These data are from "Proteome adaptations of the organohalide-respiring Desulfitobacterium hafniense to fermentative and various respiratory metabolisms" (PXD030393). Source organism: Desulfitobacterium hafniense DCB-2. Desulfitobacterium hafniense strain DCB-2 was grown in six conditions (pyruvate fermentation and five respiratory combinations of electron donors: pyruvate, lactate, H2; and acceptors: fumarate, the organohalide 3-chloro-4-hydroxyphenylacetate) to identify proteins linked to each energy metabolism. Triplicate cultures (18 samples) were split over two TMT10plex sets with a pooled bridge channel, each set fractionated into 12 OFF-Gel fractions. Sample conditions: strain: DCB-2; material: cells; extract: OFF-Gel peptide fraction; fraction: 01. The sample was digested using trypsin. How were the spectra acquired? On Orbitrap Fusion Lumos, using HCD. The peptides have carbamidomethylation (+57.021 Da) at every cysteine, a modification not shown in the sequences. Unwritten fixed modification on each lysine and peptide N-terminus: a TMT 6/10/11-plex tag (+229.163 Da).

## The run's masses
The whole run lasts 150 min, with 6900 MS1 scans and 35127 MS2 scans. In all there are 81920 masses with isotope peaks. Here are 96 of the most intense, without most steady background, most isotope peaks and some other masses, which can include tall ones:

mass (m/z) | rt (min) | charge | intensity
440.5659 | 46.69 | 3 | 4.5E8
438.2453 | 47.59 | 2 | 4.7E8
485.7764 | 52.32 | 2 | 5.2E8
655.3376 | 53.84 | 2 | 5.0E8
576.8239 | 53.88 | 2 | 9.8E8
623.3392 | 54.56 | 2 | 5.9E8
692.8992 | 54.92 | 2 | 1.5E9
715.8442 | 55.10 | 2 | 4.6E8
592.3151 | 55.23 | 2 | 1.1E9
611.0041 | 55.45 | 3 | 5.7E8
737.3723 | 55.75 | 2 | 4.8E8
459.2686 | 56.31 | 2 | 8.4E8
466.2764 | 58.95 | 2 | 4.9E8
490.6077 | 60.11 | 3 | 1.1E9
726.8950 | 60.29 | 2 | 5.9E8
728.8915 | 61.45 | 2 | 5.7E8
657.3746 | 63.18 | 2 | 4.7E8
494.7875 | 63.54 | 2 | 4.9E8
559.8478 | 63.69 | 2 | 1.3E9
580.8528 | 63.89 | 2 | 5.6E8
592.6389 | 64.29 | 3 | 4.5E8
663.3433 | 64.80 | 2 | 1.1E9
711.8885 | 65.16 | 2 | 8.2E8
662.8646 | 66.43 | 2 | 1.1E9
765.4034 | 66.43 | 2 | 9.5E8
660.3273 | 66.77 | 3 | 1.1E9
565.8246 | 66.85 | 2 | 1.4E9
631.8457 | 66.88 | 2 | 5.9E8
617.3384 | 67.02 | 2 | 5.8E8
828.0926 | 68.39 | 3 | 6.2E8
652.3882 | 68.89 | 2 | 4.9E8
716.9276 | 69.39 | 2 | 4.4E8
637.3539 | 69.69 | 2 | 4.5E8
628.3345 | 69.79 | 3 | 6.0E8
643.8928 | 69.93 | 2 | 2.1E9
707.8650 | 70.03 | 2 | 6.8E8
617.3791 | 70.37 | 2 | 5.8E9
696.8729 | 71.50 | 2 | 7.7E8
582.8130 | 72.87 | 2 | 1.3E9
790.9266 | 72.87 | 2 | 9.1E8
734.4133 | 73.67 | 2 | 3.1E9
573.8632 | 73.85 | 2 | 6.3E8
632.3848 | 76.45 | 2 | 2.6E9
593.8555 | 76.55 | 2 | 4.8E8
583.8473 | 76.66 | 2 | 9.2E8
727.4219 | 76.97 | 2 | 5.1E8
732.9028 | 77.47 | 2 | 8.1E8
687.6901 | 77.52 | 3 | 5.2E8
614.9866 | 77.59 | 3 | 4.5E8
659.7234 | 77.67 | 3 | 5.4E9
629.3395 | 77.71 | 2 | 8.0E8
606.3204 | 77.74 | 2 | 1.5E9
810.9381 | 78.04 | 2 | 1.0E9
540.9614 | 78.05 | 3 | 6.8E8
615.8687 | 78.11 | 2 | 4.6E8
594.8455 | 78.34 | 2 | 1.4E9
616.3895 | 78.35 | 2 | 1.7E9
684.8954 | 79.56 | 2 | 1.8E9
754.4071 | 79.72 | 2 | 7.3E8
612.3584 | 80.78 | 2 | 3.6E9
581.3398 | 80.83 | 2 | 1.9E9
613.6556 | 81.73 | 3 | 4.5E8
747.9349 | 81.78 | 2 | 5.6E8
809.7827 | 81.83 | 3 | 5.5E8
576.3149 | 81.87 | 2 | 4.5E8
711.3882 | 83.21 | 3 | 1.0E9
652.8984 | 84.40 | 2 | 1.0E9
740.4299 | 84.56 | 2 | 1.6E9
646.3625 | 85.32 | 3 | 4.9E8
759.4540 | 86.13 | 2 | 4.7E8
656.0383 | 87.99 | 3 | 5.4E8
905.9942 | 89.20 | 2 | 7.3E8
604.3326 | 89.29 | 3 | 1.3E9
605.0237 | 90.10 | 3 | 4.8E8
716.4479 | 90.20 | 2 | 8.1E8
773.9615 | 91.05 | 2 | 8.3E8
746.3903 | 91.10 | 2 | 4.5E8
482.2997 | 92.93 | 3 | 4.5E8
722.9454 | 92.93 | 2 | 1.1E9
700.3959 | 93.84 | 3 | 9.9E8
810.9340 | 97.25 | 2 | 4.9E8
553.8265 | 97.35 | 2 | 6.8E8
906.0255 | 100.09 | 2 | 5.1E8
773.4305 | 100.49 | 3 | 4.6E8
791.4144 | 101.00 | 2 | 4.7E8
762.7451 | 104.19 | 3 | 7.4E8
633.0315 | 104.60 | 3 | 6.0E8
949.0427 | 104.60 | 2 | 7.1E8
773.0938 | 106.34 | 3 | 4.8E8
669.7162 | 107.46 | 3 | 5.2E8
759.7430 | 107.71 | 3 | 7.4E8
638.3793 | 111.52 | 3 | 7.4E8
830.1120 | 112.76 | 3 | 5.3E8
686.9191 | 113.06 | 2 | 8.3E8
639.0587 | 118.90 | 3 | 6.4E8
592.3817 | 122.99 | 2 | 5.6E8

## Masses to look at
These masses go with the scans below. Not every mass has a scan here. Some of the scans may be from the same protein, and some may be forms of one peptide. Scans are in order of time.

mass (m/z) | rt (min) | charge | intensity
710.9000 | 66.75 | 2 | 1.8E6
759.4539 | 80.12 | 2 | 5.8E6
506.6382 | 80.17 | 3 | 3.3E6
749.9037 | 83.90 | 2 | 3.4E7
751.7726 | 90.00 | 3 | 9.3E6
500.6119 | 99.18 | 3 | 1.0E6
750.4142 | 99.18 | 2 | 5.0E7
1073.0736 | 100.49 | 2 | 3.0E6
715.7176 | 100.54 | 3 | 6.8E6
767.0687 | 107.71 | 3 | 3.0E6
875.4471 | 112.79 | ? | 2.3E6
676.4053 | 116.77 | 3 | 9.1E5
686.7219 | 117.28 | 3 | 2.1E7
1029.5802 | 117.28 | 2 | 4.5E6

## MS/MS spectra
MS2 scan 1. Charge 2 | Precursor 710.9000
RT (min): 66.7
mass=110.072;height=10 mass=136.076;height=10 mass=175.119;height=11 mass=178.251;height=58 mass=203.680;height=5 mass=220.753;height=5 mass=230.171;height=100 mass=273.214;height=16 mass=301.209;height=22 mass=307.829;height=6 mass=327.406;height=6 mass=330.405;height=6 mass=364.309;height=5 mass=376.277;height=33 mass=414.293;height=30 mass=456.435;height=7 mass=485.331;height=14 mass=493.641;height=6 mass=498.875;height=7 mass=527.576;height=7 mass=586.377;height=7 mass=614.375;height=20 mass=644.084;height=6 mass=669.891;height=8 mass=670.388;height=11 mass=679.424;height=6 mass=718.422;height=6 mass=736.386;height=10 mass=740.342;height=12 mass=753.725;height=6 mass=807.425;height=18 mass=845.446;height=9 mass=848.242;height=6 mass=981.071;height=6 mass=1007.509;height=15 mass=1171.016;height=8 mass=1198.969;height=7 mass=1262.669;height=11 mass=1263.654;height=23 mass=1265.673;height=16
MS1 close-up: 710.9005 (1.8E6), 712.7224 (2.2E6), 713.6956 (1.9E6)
Assigned peaks:
230.17 cleaved tag
273.21 a1+
301.21 b1+
376.28 y1+
414.29 b2+
485.33 b3+
586.38 a4+
614.38 b4+
736.39 y4+
807.43 y5+
845.45 b6+
1007.51 y7+
Leading candidate: ALAEACAEK - near certain, 99%

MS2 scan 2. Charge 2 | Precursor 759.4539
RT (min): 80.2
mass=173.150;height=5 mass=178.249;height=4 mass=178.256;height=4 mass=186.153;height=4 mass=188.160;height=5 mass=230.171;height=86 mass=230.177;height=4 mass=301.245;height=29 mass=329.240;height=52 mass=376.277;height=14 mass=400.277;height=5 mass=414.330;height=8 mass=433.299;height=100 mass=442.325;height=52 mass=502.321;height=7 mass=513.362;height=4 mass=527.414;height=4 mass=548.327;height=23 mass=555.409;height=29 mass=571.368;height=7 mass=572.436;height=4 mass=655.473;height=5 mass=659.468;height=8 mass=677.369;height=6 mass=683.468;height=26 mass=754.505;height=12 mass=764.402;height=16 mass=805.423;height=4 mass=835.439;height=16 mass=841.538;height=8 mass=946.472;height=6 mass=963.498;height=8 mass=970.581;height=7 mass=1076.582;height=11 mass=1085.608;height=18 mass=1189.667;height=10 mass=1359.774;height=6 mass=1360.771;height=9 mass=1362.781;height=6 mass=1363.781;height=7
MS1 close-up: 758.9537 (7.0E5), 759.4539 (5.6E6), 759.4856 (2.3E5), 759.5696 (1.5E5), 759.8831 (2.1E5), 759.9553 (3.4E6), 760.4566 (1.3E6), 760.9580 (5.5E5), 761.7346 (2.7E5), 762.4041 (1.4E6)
Assigned peaks:
230.17 cleaved tag
301.25 a1+
329.24 b1+
376.28 y1+
414.33 a2+
433.30 y2+
442.33 b2+
527.41 a3+
548.33 y3+
555.41 b3+
655.47 a4+
677.37 y4+
683.47 b4+
754.51 b5+
764.40 y5+
835.44 y6+
841.54 b6+
946.47 y7-NH3+
963.50 y7+
970.58 b7+
1076.58 y8+
1085.61 b8+
1189.67 y9+
Leading candidate: VLLQASEN(+0.98)GK - near certain, 99%

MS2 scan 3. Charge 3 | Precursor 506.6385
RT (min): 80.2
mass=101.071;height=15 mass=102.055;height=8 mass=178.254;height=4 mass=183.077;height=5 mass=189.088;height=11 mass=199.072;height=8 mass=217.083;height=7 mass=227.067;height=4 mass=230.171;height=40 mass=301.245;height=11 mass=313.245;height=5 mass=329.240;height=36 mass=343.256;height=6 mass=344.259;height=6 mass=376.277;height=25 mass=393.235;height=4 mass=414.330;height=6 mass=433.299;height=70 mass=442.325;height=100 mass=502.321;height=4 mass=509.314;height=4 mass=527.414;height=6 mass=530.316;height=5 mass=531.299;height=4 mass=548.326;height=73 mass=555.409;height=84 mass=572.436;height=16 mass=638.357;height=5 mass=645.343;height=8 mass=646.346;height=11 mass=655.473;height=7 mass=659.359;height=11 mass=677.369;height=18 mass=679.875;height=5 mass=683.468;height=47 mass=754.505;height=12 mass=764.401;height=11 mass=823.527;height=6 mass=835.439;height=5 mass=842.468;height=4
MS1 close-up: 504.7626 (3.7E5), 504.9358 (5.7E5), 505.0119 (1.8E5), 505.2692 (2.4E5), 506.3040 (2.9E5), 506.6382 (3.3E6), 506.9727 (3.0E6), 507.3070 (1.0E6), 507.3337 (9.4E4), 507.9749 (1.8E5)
Same neutral mass as scan 2, in a different charge state and at about the same time. Recurring here: scan 2's b4+, b5+, y1+, y2+, y3+, y4+, y5+ and y6+.
Assigned peaks:
101.07 Imm-Q
102.06 Imm-E
189.09 internal-SE-CO
199.07 internal-SE-H2O
217.08 internal-SE
230.17 cleaved tag
301.25 a1+
329.24 b1+
376.28 y1+
414.33 a2+
433.30 y2+
442.33 b2+
527.41 a3+
530.32 y3-H2O+
531.30 y3-NH3+
548.33 y3+
555.41 b3+
655.47 a4+
659.36 y4-H2O+
677.37 y4+
683.47 b4+
754.51 b5+
764.40 y5+
823.53 b6-H2O+
835.44 y6+
Leading candidate: VLLQASEN(+0.98)GK - near certain, 99%

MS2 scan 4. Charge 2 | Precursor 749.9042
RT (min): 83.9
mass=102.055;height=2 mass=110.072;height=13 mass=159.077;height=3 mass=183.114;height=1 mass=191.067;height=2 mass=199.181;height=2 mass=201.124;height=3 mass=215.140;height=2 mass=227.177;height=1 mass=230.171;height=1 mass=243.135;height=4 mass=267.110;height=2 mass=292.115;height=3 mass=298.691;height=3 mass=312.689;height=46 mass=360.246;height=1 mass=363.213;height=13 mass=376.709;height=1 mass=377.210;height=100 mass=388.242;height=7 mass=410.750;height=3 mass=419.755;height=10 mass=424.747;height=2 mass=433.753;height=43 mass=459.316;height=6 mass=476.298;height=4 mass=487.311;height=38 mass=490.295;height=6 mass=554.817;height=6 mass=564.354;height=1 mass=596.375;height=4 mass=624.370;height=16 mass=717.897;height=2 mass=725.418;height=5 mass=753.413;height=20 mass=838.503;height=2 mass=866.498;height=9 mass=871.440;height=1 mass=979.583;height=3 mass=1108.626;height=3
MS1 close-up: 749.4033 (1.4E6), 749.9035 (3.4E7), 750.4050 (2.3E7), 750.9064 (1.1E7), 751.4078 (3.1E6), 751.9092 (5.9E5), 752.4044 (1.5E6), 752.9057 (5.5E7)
Assigned peaks:
102.06 Imm-E
110.07 Imm-H
159.08 internal-TG
183.11 internal-TV-H2O
191.07 y2+
199.18 internal-LI-CO
201.12 internal-TV
215.14 internal-EL-CO
227.18 internal-LI
230.17 cleaved tag
243.14 internal-EL
267.11 internal-HE
292.12 y3+
360.25 a2+
388.24 b2+
424.75 b6-H2O++
433.75 b6++
459.32 a3+
487.31 b3+
490.30 b7++
554.82 b8++
596.38 a4+
624.37 b4+
725.42 a5+
753.41 b5+
838.50 a6+
866.50 b6+
979.58 b7+
1108.63 b8+
Leading candidate: GTVHELIEVTGD - near certain, 99%

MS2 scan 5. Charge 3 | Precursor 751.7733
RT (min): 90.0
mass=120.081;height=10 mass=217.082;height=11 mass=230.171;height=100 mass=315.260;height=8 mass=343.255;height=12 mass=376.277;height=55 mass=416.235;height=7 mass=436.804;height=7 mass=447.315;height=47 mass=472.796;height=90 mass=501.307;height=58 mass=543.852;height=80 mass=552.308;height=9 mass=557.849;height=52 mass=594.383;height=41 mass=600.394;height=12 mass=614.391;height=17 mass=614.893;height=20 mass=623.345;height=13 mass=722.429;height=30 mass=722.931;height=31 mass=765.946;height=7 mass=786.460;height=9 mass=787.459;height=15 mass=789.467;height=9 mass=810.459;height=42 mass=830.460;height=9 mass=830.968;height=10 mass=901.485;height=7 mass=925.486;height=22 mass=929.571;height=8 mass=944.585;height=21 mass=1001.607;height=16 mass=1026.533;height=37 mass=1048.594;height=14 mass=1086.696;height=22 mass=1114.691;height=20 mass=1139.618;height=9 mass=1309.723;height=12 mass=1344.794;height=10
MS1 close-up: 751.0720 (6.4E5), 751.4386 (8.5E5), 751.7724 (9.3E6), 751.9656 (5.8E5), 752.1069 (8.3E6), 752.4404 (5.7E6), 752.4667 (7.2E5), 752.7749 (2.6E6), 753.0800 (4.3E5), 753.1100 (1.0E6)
Assigned peaks:
120.08 Imm-F
217.08 internal-TD
230.17 cleaved tag
315.26 a1+
343.26 b1+
376.28 y1+
447.32 y2+
472.80 b4++
501.31 b5++
557.85 b6++
594.38 y3+
614.39 b7++
614.89 b7++ isotope
722.43 b9++
722.93 b9++ isotope
765.95 b10++
810.46 y5+
830.46 b11++
830.97 b11++ isotope
925.49 y6+
944.59 b4+
1001.61 b5+
1026.53 y7+
1086.70 a6+
1114.69 b6+
1139.62 y8+
1309.72 y10+
Leading candidate: LKEDGLITDSEFAK - near certain, 99%

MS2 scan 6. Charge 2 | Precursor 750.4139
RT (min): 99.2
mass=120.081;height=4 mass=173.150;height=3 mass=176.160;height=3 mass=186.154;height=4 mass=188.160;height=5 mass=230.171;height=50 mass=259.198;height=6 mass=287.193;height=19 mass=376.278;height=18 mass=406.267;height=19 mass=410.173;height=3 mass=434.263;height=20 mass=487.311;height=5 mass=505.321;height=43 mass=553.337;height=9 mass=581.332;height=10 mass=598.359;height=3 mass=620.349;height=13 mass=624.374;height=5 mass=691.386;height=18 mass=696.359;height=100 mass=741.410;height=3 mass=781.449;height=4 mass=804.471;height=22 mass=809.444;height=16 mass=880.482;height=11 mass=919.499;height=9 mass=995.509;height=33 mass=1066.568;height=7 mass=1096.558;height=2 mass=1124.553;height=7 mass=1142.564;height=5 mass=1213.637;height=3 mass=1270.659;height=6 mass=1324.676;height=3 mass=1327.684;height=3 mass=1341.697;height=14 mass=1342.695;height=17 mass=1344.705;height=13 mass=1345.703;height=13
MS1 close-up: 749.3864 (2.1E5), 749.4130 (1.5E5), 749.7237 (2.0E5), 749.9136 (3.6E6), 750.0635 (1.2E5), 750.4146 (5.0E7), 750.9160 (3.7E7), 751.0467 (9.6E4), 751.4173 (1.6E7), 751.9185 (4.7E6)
Assigned peaks:
120.08 Imm-F
230.17 cleaved tag
259.20 a1+
287.19 b1+
376.28 y1+
406.27 a2+
410.17 internal-FFD
434.26 b2+
487.31 y2-H2O+
505.32 y2+
553.34 a3+
581.33 b3+
620.35 y3+
691.39 y4+
696.36 b4+
741.41 prec-H2O++
781.45 a5+
804.47 y5+
809.44 b5+
880.48 b6+
919.50 y6+
995.51 b7+
1066.57 y7+
1096.56 a8+
1124.55 b8+
1213.64 y8+
Leading candidate: GFFDIADEK - near certain, 99%

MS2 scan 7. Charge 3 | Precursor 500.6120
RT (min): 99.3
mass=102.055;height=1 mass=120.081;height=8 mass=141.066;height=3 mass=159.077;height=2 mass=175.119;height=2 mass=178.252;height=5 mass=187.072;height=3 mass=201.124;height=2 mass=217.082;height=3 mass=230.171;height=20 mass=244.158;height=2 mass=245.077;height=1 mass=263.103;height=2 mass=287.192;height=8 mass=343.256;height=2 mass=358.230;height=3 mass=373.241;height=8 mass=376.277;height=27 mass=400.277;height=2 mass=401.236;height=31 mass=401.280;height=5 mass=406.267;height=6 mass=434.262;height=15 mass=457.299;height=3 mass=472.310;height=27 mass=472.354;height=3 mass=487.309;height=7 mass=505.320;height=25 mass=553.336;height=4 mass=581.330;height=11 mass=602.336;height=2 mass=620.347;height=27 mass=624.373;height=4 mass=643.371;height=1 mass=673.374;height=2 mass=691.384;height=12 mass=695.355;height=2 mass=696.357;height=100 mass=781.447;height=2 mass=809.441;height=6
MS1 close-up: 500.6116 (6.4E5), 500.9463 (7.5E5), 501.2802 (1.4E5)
Same neutral mass as scan 6, in a different charge state and at about the same time. Shared peaks include scan 6's b2+, b3+, b4+, b5+, y1+, y2+, y3+ and y4+.
Assigned peaks:
102.06 Imm-E
120.08 Imm-F
159.08 internal-AD-CO
187.07 internal-AD
217.08 internal-DE-CO
230.17 cleaved tag
244.16 y2-H2O++
245.08 internal-DE
263.10 internal-FD
287.19 b1+
376.28 y1+
406.27 a2+
434.26 b2+
487.31 y2-H2O+
505.32 y2+
553.34 a3+
581.33 b3+
602.34 y3-H2O+
620.35 y3+
673.37 y4-H2O+
691.38 y4+
696.36 b4+
781.45 a5+
809.44 b5+
Leading candidate: GFFDIADEK - near certain, 99%

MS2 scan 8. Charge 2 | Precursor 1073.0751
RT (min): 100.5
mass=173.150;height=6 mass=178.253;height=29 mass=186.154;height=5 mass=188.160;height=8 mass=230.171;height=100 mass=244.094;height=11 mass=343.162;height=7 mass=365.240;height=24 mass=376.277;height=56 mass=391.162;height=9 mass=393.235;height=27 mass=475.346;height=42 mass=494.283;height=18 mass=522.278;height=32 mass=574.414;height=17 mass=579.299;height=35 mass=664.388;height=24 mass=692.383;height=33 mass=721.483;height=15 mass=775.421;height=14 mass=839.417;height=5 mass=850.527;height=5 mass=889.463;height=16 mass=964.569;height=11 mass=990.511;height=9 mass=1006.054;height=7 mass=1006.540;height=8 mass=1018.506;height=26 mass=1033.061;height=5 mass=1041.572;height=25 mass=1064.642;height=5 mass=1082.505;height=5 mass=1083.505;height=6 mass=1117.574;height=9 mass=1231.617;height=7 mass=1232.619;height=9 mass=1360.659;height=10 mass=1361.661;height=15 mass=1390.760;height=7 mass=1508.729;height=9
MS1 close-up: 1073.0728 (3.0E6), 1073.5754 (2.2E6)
Assigned peaks:
230.17 cleaved tag
244.09 internal-NE
343.16 internal-NEV
365.24 a1+
376.28 y1+
391.16 internal-NEF
393.24 b1+
475.35 y2+
494.28 a2+
522.28 b2+
574.41 y3+
579.30 b3+
664.39 a4+
692.38 b4+
721.48 y4+
775.42 b5-CH4SO+
839.42 b5+
850.53 y5+
889.46 b6-CH4SO+
964.57 y6+
1018.51 b7-CH4SO+
1082.51 b7+
1083.51 b7+ isotope
1117.57 b8-CH4SO+
1231.62 b9-CH4SO+
1232.62 b9-CH4SO+ isotope
1360.66 b10-CH4SO+
1361.66 b10-CH4SO+ isotope
Leading candidate: YEGLM(+15.99)NEVNEFVVK - near certain, 99%

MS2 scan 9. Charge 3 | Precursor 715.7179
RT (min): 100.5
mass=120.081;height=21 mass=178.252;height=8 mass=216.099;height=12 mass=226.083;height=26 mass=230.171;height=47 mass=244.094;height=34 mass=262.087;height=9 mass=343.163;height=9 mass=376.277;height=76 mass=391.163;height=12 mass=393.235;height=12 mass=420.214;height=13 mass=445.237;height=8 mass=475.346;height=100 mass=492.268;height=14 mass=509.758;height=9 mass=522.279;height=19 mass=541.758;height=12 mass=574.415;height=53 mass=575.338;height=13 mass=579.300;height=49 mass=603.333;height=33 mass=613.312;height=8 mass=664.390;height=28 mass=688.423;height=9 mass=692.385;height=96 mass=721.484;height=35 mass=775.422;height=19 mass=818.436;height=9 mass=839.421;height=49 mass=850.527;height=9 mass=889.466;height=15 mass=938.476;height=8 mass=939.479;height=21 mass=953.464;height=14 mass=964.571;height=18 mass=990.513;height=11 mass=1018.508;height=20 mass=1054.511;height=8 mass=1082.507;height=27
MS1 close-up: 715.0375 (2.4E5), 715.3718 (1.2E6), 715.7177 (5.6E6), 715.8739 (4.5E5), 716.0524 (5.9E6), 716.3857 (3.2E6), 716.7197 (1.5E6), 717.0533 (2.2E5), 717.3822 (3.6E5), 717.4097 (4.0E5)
The same neutral mass as scan 8, at another charge and at about the same time. Shared peaks include that scan's b5+, b7+, y1+, y2+, y3+, y4+, y5+ and y6+.
Assigned peaks:
120.08 Imm-F
216.10 internal-NE-CO
226.08 internal-NE-H2O
230.17 cleaved tag
244.09 internal-NE
262.09 internal-M(+15.99)N
343.16 internal-NEV
376.28 y1+
391.16 internal-NEF
393.24 b1+
475.35 y2+
522.28 b2+
574.42 y3+
579.30 b3+
664.39 a4+
692.39 b4+
721.48 y4+
775.42 b5-CH4SO+
839.42 b5+
850.53 y5+
889.47 b6-CH4SO+
953.46 b6+
964.57 y6+
1018.51 b7-CH4SO+
1054.51 a7+
1082.51 b7+
Leading candidate: YEGLM(+15.99)NEVNEFVVK - near certain, 99%

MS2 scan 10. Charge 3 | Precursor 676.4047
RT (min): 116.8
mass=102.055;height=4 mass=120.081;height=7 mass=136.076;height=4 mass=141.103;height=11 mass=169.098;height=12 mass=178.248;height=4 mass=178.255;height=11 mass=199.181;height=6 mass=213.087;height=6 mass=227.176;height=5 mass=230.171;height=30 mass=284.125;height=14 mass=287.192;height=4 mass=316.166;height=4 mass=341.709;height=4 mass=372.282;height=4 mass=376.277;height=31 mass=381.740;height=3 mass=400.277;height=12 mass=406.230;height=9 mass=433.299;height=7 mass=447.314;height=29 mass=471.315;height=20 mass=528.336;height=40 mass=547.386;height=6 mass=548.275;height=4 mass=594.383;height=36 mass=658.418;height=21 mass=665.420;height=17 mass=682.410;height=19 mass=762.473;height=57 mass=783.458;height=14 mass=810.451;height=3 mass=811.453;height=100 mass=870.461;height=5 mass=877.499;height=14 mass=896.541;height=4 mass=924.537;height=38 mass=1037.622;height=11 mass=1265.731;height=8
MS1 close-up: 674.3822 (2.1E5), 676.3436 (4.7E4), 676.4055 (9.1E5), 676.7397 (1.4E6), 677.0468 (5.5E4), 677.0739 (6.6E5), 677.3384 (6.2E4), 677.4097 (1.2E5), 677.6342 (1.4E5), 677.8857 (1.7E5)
Assigned peaks:
102.06 Imm-E
120.08 Imm-F
141.10 internal-PA-CO
169.10 internal-PA
199.18 internal-IL-CO
213.09 internal-DP
227.18 internal-IL
230.17 cleaved tag
284.13 internal-PGE
287.19 b1+
316.17 internal-PAF
372.28 a2+
376.28 y1+
381.74 y5++
400.28 b2+
447.31 y2+
471.32 b3+
528.34 b4+
594.38 y3+
665.42 y4+
682.41 b6+
762.47 y5+
783.46 a7+
811.45 b7+
877.50 y6+
896.54 a8+
924.54 b8+
1037.62 b9+
1265.73 b11+
Leading candidate: GLAGPGEILLDPAFAK - near certain, 99%

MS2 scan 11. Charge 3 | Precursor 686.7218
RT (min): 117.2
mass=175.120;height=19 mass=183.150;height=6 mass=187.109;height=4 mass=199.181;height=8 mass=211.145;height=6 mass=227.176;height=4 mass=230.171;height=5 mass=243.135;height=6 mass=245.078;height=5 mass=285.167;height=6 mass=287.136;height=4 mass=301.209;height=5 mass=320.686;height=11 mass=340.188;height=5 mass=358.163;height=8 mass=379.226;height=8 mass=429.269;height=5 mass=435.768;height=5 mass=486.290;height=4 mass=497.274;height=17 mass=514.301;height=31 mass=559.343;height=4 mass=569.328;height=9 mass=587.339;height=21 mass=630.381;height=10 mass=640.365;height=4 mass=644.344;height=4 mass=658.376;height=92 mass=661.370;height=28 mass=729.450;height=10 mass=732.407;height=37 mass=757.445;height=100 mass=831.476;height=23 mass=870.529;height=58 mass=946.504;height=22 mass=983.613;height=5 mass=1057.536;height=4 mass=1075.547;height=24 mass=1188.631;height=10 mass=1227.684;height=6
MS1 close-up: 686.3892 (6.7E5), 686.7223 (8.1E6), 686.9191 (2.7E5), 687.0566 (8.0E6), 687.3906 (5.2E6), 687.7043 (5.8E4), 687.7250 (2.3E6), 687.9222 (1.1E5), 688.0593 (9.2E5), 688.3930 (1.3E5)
Assigned peaks:
175.12 y1+
183.15 internal-PL-CO
199.18 internal-LI-CO
211.15 internal-PL
227.18 internal-LI
230.17 cleaved tag
243.14 internal-IE
245.08 internal-ED
287.14 y2-NH3+
301.21 b1+
340.19 internal-PLE
358.16 internal-IED
429.27 b2+
486.29 b3+
497.27 y4-NH3+
514.30 y4+
559.34 a4+
569.33 b4-H2O+
587.34 b4+
630.38 a5+
640.37 b5-H2O+
644.34 y5-NH3+
658.38 b5+
661.37 y5+
729.45 a6+
732.41 y6+
757.45 b6+
831.48 y7+
870.53 b7+
946.50 y8+
983.61 b8+
1057.54 y9-H2O+
1075.55 y9+
1188.63 y10+
1227.68 b10+
Leading candidate: AQGTAVLIEDVAFPLER - near certain, 99%

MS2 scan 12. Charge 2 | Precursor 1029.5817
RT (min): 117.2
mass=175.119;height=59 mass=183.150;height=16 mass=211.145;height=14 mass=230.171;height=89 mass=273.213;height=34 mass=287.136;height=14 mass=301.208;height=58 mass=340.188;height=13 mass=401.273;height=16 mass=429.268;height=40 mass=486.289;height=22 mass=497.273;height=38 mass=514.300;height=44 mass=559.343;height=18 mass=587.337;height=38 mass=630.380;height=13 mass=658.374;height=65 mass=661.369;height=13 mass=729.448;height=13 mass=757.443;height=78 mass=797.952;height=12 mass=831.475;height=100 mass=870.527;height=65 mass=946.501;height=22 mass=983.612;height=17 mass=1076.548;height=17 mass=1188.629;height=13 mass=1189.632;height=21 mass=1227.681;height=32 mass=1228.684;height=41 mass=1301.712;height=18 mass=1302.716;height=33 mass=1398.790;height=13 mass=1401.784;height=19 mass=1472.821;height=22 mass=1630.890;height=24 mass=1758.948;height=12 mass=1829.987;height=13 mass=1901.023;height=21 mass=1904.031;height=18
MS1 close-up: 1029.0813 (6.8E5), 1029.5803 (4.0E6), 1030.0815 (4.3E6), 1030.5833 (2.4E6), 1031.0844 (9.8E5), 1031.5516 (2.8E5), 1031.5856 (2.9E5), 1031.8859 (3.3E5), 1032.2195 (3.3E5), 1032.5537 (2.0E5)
The same neutral mass as scan 11, at another charge and at about the same time. The peaks in common include scan 11's b8+, b10+, y1+, y4+, y5+, y7+, y8+ and y10+.
Assigned peaks:
175.12 y1+
183.15 internal-PL-CO
211.15 internal-PL
230.17 cleaved tag
273.21 a1+
287.14 y2-NH3+
301.21 b1+
340.19 internal-PLE
401.27 a2+
429.27 b2+
486.29 b3+
497.27 y4-NH3+
514.30 y4+
559.34 a4+
587.34 b4+
630.38 a5+
658.37 b5+
661.37 y5+
729.45 a6+
757.44 b6+
831.48 y7+
870.53 b7+
946.50 y8+
983.61 b8+
1188.63 y10+
1227.68 b10+
1228.68 b10+ isotope
1301.71 y11+
Leading candidate: AQGTAVLIEDVAFPLER - near certain, 99%

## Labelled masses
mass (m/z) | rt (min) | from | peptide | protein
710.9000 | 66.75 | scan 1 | ALAEACAEK | D-lactate dehydrogenase (cytochrome) (B8G1J4)
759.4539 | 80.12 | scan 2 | VLLQASEN(+0.98)GK | D-lactate dehydrogenase (cytochrome) (B8G1J4)
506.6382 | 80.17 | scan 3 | VLLQASEN(+0.98)GK | D-lactate dehydrogenase (cytochrome) (B8G1J4)
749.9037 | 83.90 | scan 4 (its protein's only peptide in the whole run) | GTVHELIEVTGD | Addiction module antitoxin, RelB/DinJ family (B8FVC4) (rests on one peptide)
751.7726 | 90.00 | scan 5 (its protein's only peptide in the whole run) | LKEDGLITDSEFAK | SHOCT domain-containing protein (B8FYF3) (rests on one peptide)
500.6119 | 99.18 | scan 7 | GFFDIADEK | D-lactate dehydrogenase (cytochrome) (B8G1J4)
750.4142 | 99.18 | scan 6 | GFFDIADEK | D-lactate dehydrogenase (cytochrome) (B8G1J4)
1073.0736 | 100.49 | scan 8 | YEGLM(+15.99)NEVNEFVVK | D-lactate dehydrogenase (cytochrome) (B8G1J4)
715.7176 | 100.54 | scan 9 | YEGLM(+15.99)NEVNEFVVK | D-lactate dehydrogenase (cytochrome) (B8G1J4)
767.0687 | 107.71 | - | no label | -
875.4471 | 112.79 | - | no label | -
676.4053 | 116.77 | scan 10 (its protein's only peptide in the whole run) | GLAGPGEILLDPAFAK | ABC3 transporter permease C-terminal domain-containing protein (B8FPS6) (rests on one peptide)
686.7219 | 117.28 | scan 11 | AQGTAVLIEDVAFPLER | D-lactate dehydrogenase (cytochrome) (B8G1J4)
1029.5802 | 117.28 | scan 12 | AQGTAVLIEDVAFPLER | D-lactate dehydrogenase (cytochrome) (B8G1J4)

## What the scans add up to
- Scans 1, 2, 3, 6, 7, 8, 9, 11 and 12: 5 peptides of D-lactate dehydrogenase (cytochrome) (Dhaf_3228, B8G1J4). These scans cover residues 421-437, 485-498, 803-811, 818-827 and 894-902 of its 978 residues.